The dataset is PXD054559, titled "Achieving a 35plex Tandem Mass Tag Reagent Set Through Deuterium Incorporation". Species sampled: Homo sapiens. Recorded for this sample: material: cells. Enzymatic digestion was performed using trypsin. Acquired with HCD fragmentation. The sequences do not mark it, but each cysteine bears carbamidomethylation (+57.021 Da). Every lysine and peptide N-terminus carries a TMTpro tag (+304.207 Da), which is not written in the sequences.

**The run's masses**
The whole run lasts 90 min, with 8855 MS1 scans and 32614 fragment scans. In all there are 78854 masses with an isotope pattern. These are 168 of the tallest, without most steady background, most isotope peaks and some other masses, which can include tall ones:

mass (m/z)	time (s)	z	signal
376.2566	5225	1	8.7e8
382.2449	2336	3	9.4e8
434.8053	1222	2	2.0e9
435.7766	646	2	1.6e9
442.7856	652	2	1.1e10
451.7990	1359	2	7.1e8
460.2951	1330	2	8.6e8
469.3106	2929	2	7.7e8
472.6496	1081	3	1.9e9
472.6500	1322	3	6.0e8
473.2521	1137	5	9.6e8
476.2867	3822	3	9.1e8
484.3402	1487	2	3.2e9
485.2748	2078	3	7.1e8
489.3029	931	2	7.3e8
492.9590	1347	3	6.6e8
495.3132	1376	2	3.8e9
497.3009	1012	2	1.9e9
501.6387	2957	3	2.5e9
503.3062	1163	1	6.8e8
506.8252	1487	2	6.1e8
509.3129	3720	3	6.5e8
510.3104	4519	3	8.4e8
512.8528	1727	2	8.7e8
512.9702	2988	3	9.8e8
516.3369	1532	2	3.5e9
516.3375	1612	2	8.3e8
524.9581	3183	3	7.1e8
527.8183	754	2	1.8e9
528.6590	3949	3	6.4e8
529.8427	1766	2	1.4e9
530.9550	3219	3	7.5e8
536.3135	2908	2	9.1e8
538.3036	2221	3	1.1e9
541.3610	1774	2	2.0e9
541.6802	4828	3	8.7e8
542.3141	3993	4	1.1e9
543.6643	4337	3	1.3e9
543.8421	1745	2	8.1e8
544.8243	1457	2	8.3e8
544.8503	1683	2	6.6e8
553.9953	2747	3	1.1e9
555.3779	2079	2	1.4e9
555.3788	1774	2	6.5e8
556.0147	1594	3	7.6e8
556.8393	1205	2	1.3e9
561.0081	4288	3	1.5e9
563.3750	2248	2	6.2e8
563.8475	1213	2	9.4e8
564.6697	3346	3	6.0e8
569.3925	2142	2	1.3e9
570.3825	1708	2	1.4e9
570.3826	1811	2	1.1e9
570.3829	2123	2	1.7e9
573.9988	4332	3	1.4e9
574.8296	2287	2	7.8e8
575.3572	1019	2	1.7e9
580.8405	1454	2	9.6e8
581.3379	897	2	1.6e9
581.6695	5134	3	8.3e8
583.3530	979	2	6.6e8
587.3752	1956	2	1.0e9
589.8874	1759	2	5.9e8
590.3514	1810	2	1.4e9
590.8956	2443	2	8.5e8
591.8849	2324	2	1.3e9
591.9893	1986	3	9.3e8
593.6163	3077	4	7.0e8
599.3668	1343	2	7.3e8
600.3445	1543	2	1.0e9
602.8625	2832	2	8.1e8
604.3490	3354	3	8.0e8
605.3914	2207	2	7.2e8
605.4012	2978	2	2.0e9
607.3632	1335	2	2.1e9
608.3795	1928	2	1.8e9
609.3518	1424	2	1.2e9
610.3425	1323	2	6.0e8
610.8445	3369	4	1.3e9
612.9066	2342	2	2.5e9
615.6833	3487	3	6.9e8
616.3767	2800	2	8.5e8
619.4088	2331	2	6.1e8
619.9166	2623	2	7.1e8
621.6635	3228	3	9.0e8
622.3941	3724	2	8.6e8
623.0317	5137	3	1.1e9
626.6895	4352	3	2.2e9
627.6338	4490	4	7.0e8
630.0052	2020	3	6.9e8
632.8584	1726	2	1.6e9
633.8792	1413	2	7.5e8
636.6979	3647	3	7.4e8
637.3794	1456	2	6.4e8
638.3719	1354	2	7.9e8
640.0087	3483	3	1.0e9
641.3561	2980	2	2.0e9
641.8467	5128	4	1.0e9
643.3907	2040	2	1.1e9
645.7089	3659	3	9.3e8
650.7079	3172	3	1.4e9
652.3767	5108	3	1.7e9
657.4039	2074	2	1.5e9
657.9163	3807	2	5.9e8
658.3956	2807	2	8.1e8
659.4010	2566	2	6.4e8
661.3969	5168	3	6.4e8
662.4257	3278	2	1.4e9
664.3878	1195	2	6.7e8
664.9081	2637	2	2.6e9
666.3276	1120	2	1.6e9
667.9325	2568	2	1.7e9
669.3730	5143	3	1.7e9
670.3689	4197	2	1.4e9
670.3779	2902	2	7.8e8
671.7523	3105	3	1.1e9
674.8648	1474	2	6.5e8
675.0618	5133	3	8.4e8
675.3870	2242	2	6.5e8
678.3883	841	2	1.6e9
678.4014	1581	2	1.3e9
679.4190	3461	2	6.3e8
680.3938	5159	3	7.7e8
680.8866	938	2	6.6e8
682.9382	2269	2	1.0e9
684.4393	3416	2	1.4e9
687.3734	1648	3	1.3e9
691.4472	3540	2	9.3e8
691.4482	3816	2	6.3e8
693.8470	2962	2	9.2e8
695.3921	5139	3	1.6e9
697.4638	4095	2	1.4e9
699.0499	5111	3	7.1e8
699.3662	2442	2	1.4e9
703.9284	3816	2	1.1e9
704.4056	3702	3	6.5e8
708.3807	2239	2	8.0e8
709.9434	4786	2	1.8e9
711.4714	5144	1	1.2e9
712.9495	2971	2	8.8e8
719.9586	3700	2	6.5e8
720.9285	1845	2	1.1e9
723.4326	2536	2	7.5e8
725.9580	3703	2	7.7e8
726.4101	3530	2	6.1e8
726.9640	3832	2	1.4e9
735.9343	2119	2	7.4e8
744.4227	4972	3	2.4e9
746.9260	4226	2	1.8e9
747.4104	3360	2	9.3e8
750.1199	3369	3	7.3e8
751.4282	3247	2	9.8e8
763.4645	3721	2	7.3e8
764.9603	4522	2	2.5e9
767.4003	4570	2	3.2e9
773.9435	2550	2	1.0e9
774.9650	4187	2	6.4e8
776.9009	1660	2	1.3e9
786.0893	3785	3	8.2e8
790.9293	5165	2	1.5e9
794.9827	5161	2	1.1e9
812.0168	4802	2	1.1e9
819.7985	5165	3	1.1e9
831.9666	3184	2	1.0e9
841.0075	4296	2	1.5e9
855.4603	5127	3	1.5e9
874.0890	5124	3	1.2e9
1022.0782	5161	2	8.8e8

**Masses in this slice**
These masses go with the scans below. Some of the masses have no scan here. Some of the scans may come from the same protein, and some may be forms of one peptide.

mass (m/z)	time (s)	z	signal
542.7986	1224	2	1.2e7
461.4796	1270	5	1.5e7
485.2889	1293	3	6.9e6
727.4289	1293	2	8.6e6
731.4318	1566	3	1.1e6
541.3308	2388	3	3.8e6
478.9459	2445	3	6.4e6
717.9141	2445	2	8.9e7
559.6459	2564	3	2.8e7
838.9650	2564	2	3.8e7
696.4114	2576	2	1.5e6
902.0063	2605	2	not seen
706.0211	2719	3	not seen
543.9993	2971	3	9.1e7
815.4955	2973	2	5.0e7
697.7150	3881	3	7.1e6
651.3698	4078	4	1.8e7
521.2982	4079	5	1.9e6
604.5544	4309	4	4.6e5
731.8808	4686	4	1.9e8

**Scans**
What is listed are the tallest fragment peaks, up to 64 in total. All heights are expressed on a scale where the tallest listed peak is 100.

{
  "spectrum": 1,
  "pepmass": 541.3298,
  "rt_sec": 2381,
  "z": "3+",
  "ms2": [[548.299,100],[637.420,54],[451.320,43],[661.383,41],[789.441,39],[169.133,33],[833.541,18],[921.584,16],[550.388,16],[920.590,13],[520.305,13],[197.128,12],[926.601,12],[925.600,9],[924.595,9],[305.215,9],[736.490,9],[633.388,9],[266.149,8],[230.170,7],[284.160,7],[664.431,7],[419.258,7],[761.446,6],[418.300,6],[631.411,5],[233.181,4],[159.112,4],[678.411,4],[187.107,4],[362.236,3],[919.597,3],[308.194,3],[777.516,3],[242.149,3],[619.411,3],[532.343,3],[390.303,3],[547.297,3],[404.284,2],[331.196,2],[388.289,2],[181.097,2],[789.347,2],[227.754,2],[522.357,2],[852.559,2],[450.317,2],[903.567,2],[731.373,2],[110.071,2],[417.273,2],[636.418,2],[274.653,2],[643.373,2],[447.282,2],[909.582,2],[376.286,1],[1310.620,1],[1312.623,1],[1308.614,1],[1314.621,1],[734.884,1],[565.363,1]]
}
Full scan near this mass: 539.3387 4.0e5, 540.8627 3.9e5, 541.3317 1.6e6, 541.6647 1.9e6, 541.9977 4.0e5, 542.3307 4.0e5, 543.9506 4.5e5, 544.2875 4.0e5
Hits:
  GGEIQPVSVK	99%
From: 10 kDa heat shock protein, mitochondrial (HSPE1, P61604)
Peaks accounted for: 159.112: int(VS-28) | 169.133: int(PV-28) | 187.107: int(VS) | 197.128: int(PV) | 242.149: int(IQ) | 266.149: int(PVS-18) | 284.160: int(PVS) | 305.215: tag ion | 362.236: b1 | 417.273: y5(2+) | 419.258: b2 | 451.320: y1 | 520.305: a3 | 548.299: b3 | 550.388: y2 | 619.411: y3-18 | 633.388: a4 | 637.420: y3 | 643.373: b4-18 | 661.383: b4 | 736.490: y4 | 761.446: a5 | 789.441: b5 | 833.541: y5

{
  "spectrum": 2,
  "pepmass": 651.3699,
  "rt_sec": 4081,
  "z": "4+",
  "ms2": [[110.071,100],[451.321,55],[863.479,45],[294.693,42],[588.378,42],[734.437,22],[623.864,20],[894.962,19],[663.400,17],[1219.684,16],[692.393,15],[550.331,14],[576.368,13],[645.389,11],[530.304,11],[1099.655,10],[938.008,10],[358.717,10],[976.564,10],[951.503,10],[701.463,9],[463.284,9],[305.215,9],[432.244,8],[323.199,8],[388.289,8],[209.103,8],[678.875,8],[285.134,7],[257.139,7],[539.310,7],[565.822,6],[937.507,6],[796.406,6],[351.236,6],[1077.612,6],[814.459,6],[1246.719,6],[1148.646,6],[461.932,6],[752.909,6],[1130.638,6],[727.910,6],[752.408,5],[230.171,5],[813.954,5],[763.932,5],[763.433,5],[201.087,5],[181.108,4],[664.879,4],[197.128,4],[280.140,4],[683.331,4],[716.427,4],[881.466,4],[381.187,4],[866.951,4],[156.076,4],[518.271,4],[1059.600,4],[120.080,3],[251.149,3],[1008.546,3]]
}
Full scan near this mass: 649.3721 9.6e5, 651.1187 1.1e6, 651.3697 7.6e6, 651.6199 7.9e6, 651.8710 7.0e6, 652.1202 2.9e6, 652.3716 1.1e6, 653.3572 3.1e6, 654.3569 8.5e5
Hits:
  GTLSAELTAAHFGGGGGLLHK	99%
From: Nucleolar protein 14 (NOP14, P78316)
Peaks accounted for: 110.071: H immonium | 120.080: F immonium | 181.108: int(AH-28) | 201.087: int(AE) | 209.103: int(AH) | 251.149: int(LH) | 257.139: int(HF-28) | 280.140: int(AAH) | 285.134: int(HF) | 294.693: y2(2+) | 305.215: tag ion | 351.236: y3(2+) | 381.187: int(TAAH) | 451.321: y1 | 461.932: y11(3+) | 463.284: b2 | 550.331: y9(2+) | 576.368: b3 | 588.378: y2 | 623.864: y10(2+) | 645.389: b4-18 | 663.400: b4 | 678.875: b11(2+) | 692.393: y11(2+) | 701.463: y3 | 716.427: b5-18 | 727.910: y12(2+) | 734.437: b5 | 752.408: b12(2+) | 752.909: b12(2+)+i | 763.433: y13(2+) | 763.932: y13(2+)+i | 813.954: y14(2+) | 814.459: y14(2+)+i | 863.479: b6 | 894.962: b17(2+) | 951.503: b18(2+) | 976.564: b7 | 1059.600: b8-18 | 1077.612: b8 | 1099.655: y9 | 1130.638: b9-18 | 1148.646: b9 | 1219.684: b10 | 1246.719: y10

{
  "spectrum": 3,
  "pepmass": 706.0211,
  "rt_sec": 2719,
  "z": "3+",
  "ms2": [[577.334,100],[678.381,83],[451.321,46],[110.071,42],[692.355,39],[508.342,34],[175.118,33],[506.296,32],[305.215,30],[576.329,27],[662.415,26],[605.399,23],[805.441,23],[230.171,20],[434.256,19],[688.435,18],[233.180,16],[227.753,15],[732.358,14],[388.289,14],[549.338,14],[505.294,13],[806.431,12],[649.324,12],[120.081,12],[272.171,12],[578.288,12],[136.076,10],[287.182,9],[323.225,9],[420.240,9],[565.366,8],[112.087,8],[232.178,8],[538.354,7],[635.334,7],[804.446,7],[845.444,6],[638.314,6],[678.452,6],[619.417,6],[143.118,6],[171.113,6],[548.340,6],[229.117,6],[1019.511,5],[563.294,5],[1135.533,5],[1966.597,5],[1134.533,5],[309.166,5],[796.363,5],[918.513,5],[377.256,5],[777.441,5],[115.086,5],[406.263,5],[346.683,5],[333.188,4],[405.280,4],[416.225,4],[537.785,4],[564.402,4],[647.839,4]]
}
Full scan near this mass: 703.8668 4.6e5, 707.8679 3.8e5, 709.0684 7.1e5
Hits:
  DSQGLLDSSLM[Oxidation]ASGTASR	99%
From: Microspherule protein 1 (MCRS1, Q96EZ8)
Peaks accounted for: 112.087: R-17 immonium | 175.118: y1 | 305.215: tag ion | 333.188: y3 | 416.225: y4-18 | 420.240: b1 | 578.288: y6 | 635.334: b3 | 649.324: y7 | 692.355: b4 | 732.358: y15-18(2+) | 777.441: a5 | 796.363: y8 | 805.441: b5 | 845.444: y9-64 | 918.513: b6 | 1019.511: y11-64 | 1134.533: y12-64 | 1135.533: y12-64+i

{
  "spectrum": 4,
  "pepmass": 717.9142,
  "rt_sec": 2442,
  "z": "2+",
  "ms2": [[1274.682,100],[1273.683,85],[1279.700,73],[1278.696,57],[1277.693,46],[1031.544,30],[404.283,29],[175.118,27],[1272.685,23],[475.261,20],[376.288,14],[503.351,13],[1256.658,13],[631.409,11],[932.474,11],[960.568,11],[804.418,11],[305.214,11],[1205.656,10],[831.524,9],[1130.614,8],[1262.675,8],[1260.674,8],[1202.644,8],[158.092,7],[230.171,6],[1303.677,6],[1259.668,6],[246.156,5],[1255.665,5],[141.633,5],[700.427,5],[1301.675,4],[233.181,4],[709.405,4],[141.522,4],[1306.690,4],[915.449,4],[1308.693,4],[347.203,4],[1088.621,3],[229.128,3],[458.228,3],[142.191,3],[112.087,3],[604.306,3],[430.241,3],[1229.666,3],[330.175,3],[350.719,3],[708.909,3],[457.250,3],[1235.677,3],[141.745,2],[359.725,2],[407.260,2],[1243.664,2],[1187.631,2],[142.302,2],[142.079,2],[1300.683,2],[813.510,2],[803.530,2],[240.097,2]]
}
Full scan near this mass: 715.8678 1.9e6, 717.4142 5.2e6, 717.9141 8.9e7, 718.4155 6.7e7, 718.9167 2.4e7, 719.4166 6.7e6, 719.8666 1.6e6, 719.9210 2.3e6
Hits:
  VVQSLEQTAR	99%
From: Translin (TSN, Q15631)
Peaks accounted for: 112.087: R-17 immonium | 158.092: y1-17 | 175.118: y1 | 229.128: y2-17 | 246.156: y2 | 305.214: tag ion | 330.175: y3-17 | 347.203: y3 | 376.288: a1 | 404.283: b1 | 457.250: y4-18 | 475.261: y4 | 503.351: b2 | 604.306: y5 | 631.409: b3 | 700.427: b4-18 | 708.909: precursor-18(2+) | 709.405: precursor-17(2+) | 803.530: a5 | 804.418: y7 | 813.510: b5-18 | 831.524: b5 | 915.449: y8-17 | 932.474: y8 | 960.568: b6 | 1031.544: y9 | 1088.621: b7

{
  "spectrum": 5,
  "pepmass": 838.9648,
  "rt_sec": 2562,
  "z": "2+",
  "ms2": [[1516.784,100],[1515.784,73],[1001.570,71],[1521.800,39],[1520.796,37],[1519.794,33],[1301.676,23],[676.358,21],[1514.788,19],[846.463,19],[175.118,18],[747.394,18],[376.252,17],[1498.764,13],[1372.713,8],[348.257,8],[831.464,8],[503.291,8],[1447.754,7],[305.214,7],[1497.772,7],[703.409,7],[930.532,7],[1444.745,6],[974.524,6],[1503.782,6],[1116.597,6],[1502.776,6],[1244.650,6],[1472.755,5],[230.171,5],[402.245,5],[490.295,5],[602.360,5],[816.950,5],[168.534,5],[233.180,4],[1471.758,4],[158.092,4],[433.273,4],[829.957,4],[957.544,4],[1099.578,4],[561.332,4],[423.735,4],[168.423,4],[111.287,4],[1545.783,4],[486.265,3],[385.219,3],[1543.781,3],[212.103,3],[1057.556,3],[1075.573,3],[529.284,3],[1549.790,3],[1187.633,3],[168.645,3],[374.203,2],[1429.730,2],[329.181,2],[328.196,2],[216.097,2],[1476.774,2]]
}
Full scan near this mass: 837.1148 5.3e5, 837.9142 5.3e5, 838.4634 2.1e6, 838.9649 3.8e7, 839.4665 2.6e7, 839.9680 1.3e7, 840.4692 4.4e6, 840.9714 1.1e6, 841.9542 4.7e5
Hits:
  AGGADAVQTVTGGLR	99%
From: EH domain-containing protein 4 (EHD4, Q9H223)
Peaks accounted for: 158.092: y1-17 | 175.118: y1 | 216.097: int(TGG) | 305.214: tag ion | 328.196: y3-17 | 329.181: int(VQT) | 348.257: a1 | 376.252: b1 | 385.219: y4-17 | 402.245: y4 | 433.273: b2 | 486.265: y5-17 | 490.295: b3 | 503.291: y5 | 561.332: b4 | 602.360: y6 | 676.358: b5 | 703.409: y7 | 747.394: b6 | 829.957: precursor-18(2+) | 831.464: y8 | 846.463: b7 | 930.532: y9 | 974.524: b8 | 1001.570: y10 | 1057.556: b9-18 | 1075.573: b9 | 1099.578: y11-17 | 1116.597: y11 | 1187.633: y12 | 1244.650: y13 | 1301.676: y14 | 1372.713: b13-17

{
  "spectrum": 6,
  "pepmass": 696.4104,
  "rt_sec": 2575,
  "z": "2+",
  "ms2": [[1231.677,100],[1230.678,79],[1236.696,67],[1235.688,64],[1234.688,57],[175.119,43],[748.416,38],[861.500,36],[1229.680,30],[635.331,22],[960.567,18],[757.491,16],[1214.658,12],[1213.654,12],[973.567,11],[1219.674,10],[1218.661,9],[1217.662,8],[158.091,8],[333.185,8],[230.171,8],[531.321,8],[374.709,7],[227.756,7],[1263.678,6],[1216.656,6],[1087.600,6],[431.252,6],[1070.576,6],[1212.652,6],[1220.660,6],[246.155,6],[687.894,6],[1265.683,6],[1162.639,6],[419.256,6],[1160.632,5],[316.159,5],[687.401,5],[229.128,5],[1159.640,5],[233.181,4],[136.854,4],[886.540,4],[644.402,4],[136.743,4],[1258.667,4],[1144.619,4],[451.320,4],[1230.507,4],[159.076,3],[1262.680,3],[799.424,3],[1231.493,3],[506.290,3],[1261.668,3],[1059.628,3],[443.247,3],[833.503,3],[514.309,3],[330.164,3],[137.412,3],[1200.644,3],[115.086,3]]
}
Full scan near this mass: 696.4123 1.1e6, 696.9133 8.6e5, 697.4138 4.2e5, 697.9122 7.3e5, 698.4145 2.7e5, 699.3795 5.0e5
Hits:
  NSELLVVSAR	99%
From: Nucleolar protein 14 (NOP14, P78316)
Peaks accounted for: 158.091: y1-17 | 175.119: y1 | 229.128: y2-17 | 246.155: y2 | 316.159: y3-17 | 330.164: int(SEL) | 333.185: y3 | 419.256: b1 | 443.247: int(SELL) | 506.290: b2 | 531.321: y5 | 635.331: b3 | 644.402: y6 | 687.401: precursor-18(2+) | 687.894: precursor-17(2+) | 748.416: b4 | 757.491: y7 | 833.503: a5 | 861.500: b5 | 886.540: y8 | 960.567: b6 | 973.567: y9 | 1059.628: b7

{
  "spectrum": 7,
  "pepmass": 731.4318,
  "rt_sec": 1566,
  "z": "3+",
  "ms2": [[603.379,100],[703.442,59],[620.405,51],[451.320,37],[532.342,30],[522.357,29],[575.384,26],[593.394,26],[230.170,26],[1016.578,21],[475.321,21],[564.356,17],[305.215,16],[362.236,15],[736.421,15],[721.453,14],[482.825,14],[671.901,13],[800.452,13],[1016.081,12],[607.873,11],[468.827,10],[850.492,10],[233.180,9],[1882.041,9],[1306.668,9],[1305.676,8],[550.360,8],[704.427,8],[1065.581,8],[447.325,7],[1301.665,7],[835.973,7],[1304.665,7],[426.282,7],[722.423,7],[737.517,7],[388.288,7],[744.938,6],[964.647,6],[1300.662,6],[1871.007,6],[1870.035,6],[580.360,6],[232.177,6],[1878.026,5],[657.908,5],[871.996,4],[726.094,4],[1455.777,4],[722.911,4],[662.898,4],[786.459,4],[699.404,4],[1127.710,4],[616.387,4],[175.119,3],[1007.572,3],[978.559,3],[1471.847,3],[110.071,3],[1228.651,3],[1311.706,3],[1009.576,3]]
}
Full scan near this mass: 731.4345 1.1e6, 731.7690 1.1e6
Hits:
  KGGLYSQEQAAK	99%
From: Guanine nucleotide-binding protein-like 3-like protein (GNL3L, Q9NVN8)
Peaks accounted for: 305.215: tag ion | 426.282: b3(2+) | 451.320: y1 | 482.825: b4(2+) | 522.357: y2 | 564.356: b5(2+) | 575.384: y3-18 | 593.394: y3 | 607.873: b6(2+) | 662.898: b7-18(2+) | 671.901: b7(2+) | 703.442: y4-18 | 704.427: y4-17 | 721.453: y4 | 736.421: b8(2+) | 737.517: b1 | 800.452: b9(2+) | 835.973: b10(2+) | 850.492: y5 | 964.647: b4 | 978.559: y6 | 1065.581: y7 | 1127.710: b5 | 1228.651: y8 | 1455.777: y11 | 1471.847: b8

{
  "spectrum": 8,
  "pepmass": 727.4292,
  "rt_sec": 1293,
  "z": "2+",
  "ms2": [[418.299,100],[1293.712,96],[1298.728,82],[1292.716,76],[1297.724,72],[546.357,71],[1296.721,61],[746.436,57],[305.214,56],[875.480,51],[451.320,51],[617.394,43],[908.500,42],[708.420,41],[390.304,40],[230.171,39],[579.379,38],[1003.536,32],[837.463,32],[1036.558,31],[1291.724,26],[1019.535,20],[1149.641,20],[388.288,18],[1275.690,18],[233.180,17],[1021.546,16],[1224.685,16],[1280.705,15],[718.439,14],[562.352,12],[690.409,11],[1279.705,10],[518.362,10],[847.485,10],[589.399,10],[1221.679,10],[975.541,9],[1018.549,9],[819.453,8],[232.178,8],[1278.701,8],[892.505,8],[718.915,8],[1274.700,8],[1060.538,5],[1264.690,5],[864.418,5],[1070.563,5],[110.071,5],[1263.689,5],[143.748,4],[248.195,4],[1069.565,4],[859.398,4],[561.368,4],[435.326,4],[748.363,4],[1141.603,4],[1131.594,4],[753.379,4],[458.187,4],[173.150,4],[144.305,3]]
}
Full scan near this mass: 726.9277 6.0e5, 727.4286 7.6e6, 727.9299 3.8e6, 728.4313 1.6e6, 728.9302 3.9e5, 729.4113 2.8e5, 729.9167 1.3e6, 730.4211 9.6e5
Hits:
  LQAEEQK	99%
From: A-kinase anchor protein 17A (AKAP17A, Q02040)
Peaks accounted for: 305.214: tag ion | 390.304: a1 | 418.299: b1 | 451.320: y1 | 458.187: int(QAEE) | 518.362: a2 | 546.357: b2 | 561.368: y2-18 | 562.352: y2-17 | 579.379: y2 | 589.399: a3 | 617.394: b3 | 690.409: y3-18 | 708.420: y3 | 718.439: a4 | 718.915: precursor-17(2+) | 746.436: b4 | 819.453: y4-18 | 837.463: y4 | 847.485: a5 | 875.480: b5 | 908.500: y5 | 975.541: a6 | 1003.536: b6 | 1018.549: y6-18 | 1019.535: y6-17 | 1036.558: y6

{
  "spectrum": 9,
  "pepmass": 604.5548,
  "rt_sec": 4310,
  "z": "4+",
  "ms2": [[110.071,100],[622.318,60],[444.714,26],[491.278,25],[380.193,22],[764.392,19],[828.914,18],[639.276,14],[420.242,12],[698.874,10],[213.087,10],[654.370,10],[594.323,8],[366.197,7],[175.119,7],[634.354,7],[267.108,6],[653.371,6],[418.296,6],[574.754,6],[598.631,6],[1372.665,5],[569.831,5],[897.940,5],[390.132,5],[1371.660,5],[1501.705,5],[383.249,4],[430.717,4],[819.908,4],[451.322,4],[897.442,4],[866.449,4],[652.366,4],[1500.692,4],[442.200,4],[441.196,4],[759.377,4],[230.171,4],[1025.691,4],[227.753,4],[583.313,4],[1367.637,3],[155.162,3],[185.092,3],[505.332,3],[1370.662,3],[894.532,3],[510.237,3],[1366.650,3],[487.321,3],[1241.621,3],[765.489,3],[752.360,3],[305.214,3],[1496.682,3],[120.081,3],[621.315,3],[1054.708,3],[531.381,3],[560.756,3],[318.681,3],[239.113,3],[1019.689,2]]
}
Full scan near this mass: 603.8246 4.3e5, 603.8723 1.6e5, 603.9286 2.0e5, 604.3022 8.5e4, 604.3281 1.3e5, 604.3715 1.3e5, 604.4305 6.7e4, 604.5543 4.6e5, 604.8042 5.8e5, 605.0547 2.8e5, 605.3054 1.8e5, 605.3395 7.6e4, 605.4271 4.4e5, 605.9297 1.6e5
Hits:
  DAMHEMEEMIETKGR	99%
From: Nucleolar protein 14 (NOP14, P78316)
Peaks accounted for: 110.071: H immonium | 175.119: y1 | 239.113: int(HE-28) | 267.108: int(HE) | 305.214: tag ion | 380.193: b4(2+) | 383.249: y4(2+) | 390.132: int(EME) | 420.242: b1 | 444.714: b5(2+) | 491.278: b2 | 510.237: b6(2+) | 569.831: y7(2+) | 574.754: b7(2+) | 594.323: a3 | 598.631: y12(3+) | 622.318: b3 | 634.354: y8(2+) | 639.276: b8(2+) | 698.874: y9(2+) | 759.377: b4 | 764.392: y10(2+) | 765.489: y4 | 819.908: y11-18(2+) | 828.914: y11(2+) | 894.532: y5 | 897.442: y12(2+) | 897.940: y12(2+)+i

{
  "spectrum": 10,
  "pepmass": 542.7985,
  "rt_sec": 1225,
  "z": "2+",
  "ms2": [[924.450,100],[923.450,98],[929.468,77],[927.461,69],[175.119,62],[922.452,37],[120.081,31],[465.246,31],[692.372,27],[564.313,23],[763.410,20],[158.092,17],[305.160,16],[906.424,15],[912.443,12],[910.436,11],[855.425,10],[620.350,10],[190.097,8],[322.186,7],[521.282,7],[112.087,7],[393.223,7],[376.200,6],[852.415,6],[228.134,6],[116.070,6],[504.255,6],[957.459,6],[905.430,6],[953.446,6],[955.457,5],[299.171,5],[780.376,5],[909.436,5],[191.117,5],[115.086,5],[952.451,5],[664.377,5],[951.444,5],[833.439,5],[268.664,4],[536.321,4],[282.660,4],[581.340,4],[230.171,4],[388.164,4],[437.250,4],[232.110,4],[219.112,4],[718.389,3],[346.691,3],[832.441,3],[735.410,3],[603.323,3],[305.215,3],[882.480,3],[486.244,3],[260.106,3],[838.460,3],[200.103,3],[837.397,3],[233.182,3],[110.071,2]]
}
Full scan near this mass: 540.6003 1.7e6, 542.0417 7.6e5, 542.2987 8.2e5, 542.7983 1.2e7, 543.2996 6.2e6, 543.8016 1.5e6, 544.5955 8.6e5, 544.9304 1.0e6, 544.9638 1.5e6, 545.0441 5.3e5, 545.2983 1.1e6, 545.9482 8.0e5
Hits:
  MAGQAFR	90%
From: 10 kDa heat shock protein, mitochondrial (HSPE1, P61604)
Peaks accounted for: 112.087: R-17 immonium | 120.081: F immonium | 158.092: y1-17 | 175.119: y1 | 305.160: y2-17 | 305.215: tag ion | 322.186: y2 | 376.200: y3-17 | 393.223: y3 | 504.255: y4-17 | 521.282: y4 | 536.321: a3 | 564.313: b3 | 664.377: a4 | 692.372: b4 | 735.410: a5 | 763.410: b5

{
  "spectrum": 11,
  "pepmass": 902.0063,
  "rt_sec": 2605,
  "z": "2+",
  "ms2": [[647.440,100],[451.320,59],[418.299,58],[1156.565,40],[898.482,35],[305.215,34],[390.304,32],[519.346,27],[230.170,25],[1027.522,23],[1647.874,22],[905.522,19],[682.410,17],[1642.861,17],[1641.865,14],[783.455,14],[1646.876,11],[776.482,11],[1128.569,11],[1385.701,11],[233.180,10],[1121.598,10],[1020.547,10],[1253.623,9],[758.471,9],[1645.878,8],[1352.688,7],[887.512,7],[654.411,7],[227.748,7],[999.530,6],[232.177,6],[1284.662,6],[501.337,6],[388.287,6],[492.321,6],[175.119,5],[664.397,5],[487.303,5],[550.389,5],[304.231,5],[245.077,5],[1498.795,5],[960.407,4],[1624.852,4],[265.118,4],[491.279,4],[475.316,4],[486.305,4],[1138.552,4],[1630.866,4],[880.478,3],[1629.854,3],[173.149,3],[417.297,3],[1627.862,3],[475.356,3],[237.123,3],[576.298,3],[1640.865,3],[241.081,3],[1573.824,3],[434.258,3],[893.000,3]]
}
Hits:
  ITYTDEEPVK	99%
From: Heterogeneous nuclear ribonucleoprotein D-like (HNRNPDL, O14979)
Peaks accounted for: 237.123: int(TY-28) | 245.077: int(DE) | 265.118: int(TY) | 305.215: tag ion | 390.304: a1 | 418.299: b1 | 451.320: y1 | 501.337: b2-18 | 519.346: b2 | 550.389: y2 | 647.440: y3 | 654.411: a3 | 664.397: b3-18 | 682.410: b3 | 758.471: y4-18 | 776.482: y4 | 783.455: b4 | 880.478: b5-18 | 887.512: y5-18 | 893.000: precursor-18(2+) | 898.482: b5 | 905.522: y5 | 999.530: a6 | 1020.547: y6 | 1027.522: b6 | 1121.598: y7 | 1128.569: a7 | 1138.552: b7-18 | 1156.565: b7 | 1253.623: b8 | 1284.662: y8 | 1352.688: b9 | 1385.701: y9

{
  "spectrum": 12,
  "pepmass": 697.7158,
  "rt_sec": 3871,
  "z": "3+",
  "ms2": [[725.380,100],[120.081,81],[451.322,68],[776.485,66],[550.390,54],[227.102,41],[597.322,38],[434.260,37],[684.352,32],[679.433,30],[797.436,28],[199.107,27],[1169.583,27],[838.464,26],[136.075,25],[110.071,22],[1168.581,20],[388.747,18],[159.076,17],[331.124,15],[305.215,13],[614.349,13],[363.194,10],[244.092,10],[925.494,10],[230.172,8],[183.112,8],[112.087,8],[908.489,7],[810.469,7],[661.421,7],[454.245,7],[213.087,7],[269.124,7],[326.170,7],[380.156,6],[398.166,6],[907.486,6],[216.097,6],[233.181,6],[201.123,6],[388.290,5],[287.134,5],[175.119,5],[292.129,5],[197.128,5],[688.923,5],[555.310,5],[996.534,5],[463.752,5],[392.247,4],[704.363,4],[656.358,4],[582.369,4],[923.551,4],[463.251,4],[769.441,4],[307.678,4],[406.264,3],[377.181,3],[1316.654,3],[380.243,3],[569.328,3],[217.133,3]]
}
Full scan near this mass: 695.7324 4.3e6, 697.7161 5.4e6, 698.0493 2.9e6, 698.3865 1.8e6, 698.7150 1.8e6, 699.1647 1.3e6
Hits:
  EYQISAGDFPEVK	99%
From: EH domain-containing protein 4 (EHD4, Q9H223)
Peaks accounted for: 120.081: F immonium | 136.075: Y immonium | 159.076: int(SA) | 183.112: int(IS-18) | 199.107: int(PE-28) | 201.123: int(IS) | 216.097: int(SAG) | 227.102: int(PE) | 244.092: int(AGD) | 292.129: int(YQ) | 305.215: tag ion | 326.170: int(PEV) | 331.124: int(SAGD) | 388.747: y4(2+) | 406.264: a1 | 434.260: b1 | 451.322: y1 | 550.390: y2 | 569.328: a2 | 597.322: b2 | 661.421: y3-18 | 679.433: y3 | 725.380: b3 | 776.485: y4 | 810.469: a4 | 838.464: b4 | 907.486: b5-18 | 923.551: y5 | 925.494: b5 | 996.534: b6 | 1168.581: b8 | 1169.583: b8+i

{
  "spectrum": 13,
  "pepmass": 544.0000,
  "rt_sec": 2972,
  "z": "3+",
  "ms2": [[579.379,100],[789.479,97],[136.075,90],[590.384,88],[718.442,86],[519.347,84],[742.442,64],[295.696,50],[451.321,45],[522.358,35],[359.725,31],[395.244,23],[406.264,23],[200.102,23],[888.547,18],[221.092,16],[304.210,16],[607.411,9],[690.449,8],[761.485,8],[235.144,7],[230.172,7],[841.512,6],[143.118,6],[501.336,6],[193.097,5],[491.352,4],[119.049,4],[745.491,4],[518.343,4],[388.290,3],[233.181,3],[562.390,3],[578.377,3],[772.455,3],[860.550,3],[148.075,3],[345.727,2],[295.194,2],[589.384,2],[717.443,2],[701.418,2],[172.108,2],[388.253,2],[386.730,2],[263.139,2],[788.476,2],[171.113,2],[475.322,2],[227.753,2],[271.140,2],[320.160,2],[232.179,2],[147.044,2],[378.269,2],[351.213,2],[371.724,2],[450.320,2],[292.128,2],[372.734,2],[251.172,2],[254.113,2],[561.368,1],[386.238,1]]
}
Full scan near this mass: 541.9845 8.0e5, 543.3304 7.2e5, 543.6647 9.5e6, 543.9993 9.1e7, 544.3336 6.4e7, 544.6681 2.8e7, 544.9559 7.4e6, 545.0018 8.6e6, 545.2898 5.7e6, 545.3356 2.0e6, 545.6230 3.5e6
Hits:
  TIAQAVYGAK	99%
From: Monofunctional C1-tetrahydrofolate synthase, mitochondrial (MTHFD1L, Q6UB35)
Peaks accounted for: 136.075: Y immonium | 143.118: int(AV-28) | 171.113: int(AV) | 172.108: int(AQ-28) | 193.097: int(YG-28) | 200.102: int(AQ) | 221.092: int(YG) | 235.144: int(VY-28) | 263.139: int(VY) | 271.140: int(AQA) | 292.128: int(YGA) | 320.160: int(VYG) | 371.724: y4(2+) | 378.269: a1 | 406.264: b1 | 451.321: y1 | 491.352: a2 | 501.336: b2-18 | 519.347: b2 | 522.358: y2 | 561.368: y3-18 | 562.390: a3 | 579.379: y3 | 590.384: b3 | 690.449: a4 | 701.418: b4-17 | 718.442: b4 | 742.442: y4 | 761.485: a5 | 772.455: b5-17 | 789.479: b5 | 841.512: y5 | 860.550: a6 | 888.547: b6

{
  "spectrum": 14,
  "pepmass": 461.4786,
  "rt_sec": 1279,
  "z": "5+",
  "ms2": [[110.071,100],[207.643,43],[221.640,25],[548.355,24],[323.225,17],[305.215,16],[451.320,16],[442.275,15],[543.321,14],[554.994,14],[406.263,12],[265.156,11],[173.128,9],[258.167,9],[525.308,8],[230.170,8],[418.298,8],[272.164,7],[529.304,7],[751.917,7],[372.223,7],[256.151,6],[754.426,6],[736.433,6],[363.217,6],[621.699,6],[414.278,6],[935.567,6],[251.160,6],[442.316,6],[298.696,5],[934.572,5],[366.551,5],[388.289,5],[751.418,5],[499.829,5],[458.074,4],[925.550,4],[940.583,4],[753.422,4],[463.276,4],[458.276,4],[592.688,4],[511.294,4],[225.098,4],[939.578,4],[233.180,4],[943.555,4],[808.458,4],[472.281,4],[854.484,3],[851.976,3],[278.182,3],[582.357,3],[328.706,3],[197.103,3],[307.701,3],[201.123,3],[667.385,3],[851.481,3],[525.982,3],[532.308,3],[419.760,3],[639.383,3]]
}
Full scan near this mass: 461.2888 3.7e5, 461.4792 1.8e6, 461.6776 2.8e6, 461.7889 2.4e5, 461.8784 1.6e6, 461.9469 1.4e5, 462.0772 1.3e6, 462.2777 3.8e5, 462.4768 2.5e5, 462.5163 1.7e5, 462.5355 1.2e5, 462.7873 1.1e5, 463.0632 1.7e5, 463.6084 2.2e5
Hits:
  THLSLSHQPDKK	99%
From: Monofunctional C1-tetrahydrofolate synthase, mitochondrial (MTHFD1L, Q6UB35)
Peaks accounted for: 110.071: H immonium | 173.128: int(LS-28) | 197.103: int(SH-28) | 201.123: int(LS) | 225.098: int(SH) | 272.164: b2(2+) | 305.215: tag ion | 328.706: b3(2+) | 363.217: b4-18(2+) | 372.223: b4(2+) | 406.263: b1 | 419.760: b5-18(2+) | 442.316: y2(2+) | 451.320: y1 | 458.074: precursor-17(5+) | 458.276: precursor-17(5+)+i | 463.276: b6-18(2+) | 472.281: b6(2+) | 499.829: y3(2+) | 525.308: b2-18 | 543.321: b2 | 548.355: y4(2+) | 925.550: b6-18 | 943.555: b6

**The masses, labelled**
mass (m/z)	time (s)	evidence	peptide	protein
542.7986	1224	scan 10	MAGQAFR	HSPE1
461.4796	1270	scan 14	THLSLSHQPDKK	MTHFD1L
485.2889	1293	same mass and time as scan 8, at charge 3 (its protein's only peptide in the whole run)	LQAEEQK	AKAP17A (rests on one peptide)
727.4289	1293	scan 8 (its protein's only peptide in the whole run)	LQAEEQK	AKAP17A (rests on one peptide)
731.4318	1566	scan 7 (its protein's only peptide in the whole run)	KGGLYSQEQAAK	GNL3L (rests on one peptide)
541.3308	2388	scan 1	GGEIQPVSVK	HSPE1
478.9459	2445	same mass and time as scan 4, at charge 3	VVQSLEQTAR	TSN
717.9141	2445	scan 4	VVQSLEQTAR	TSN
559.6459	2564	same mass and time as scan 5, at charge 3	AGGADAVQTVTGGLR	EHD4
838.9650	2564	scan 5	AGGADAVQTVTGGLR	EHD4
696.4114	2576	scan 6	NSELLVVSAR	NOP14
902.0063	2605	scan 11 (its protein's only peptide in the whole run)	ITYTDEEPVK	HNRNPDL (rests on one peptide)
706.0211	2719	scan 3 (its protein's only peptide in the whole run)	DSQGLLDSSLM[Oxidation]ASGTASR	MCRS1 (rests on one peptide)
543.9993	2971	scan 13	TIAQAVYGAK	MTHFD1L
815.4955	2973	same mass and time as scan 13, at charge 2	TIAQAVYGAK	MTHFD1L
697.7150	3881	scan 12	EYQISAGDFPEVK	EHD4
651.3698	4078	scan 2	GTLSAELTAAHFGGGGGLLHK	NOP14
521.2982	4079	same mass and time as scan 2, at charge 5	GTLSAELTAAHFGGGGGLLHK	NOP14
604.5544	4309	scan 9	DAMHEMEEMIETKGR	NOP14
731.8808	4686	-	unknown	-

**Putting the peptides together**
- Scans 1 and 10: 2 peptides of 10 kDa heat shock protein, mitochondrial (HSPE1, P61604). These scans cover residues 1-7 and 57-66 of its 102 residues.
- Scans 2, 6 and 9: 3 peptides of Nucleolar protein 14 (NOP14, P78316). These scans cover residues 154-174, 523-537 and 644-653 of its 857 residues.
- Scans 5 and 12: 2 peptides of EH domain-containing protein 4 (EHD4, Q9H223). These scans cover residues 15-29 and 348-360 of its 541 residues.
- Scans 13 and 14: 2 peptides of Monofunctional C1-tetrahydrofolate synthase, mitochondrial (MTHFD1L, Q6UB35). These scans cover residues 871-880 and 910-921 of its 978 residues.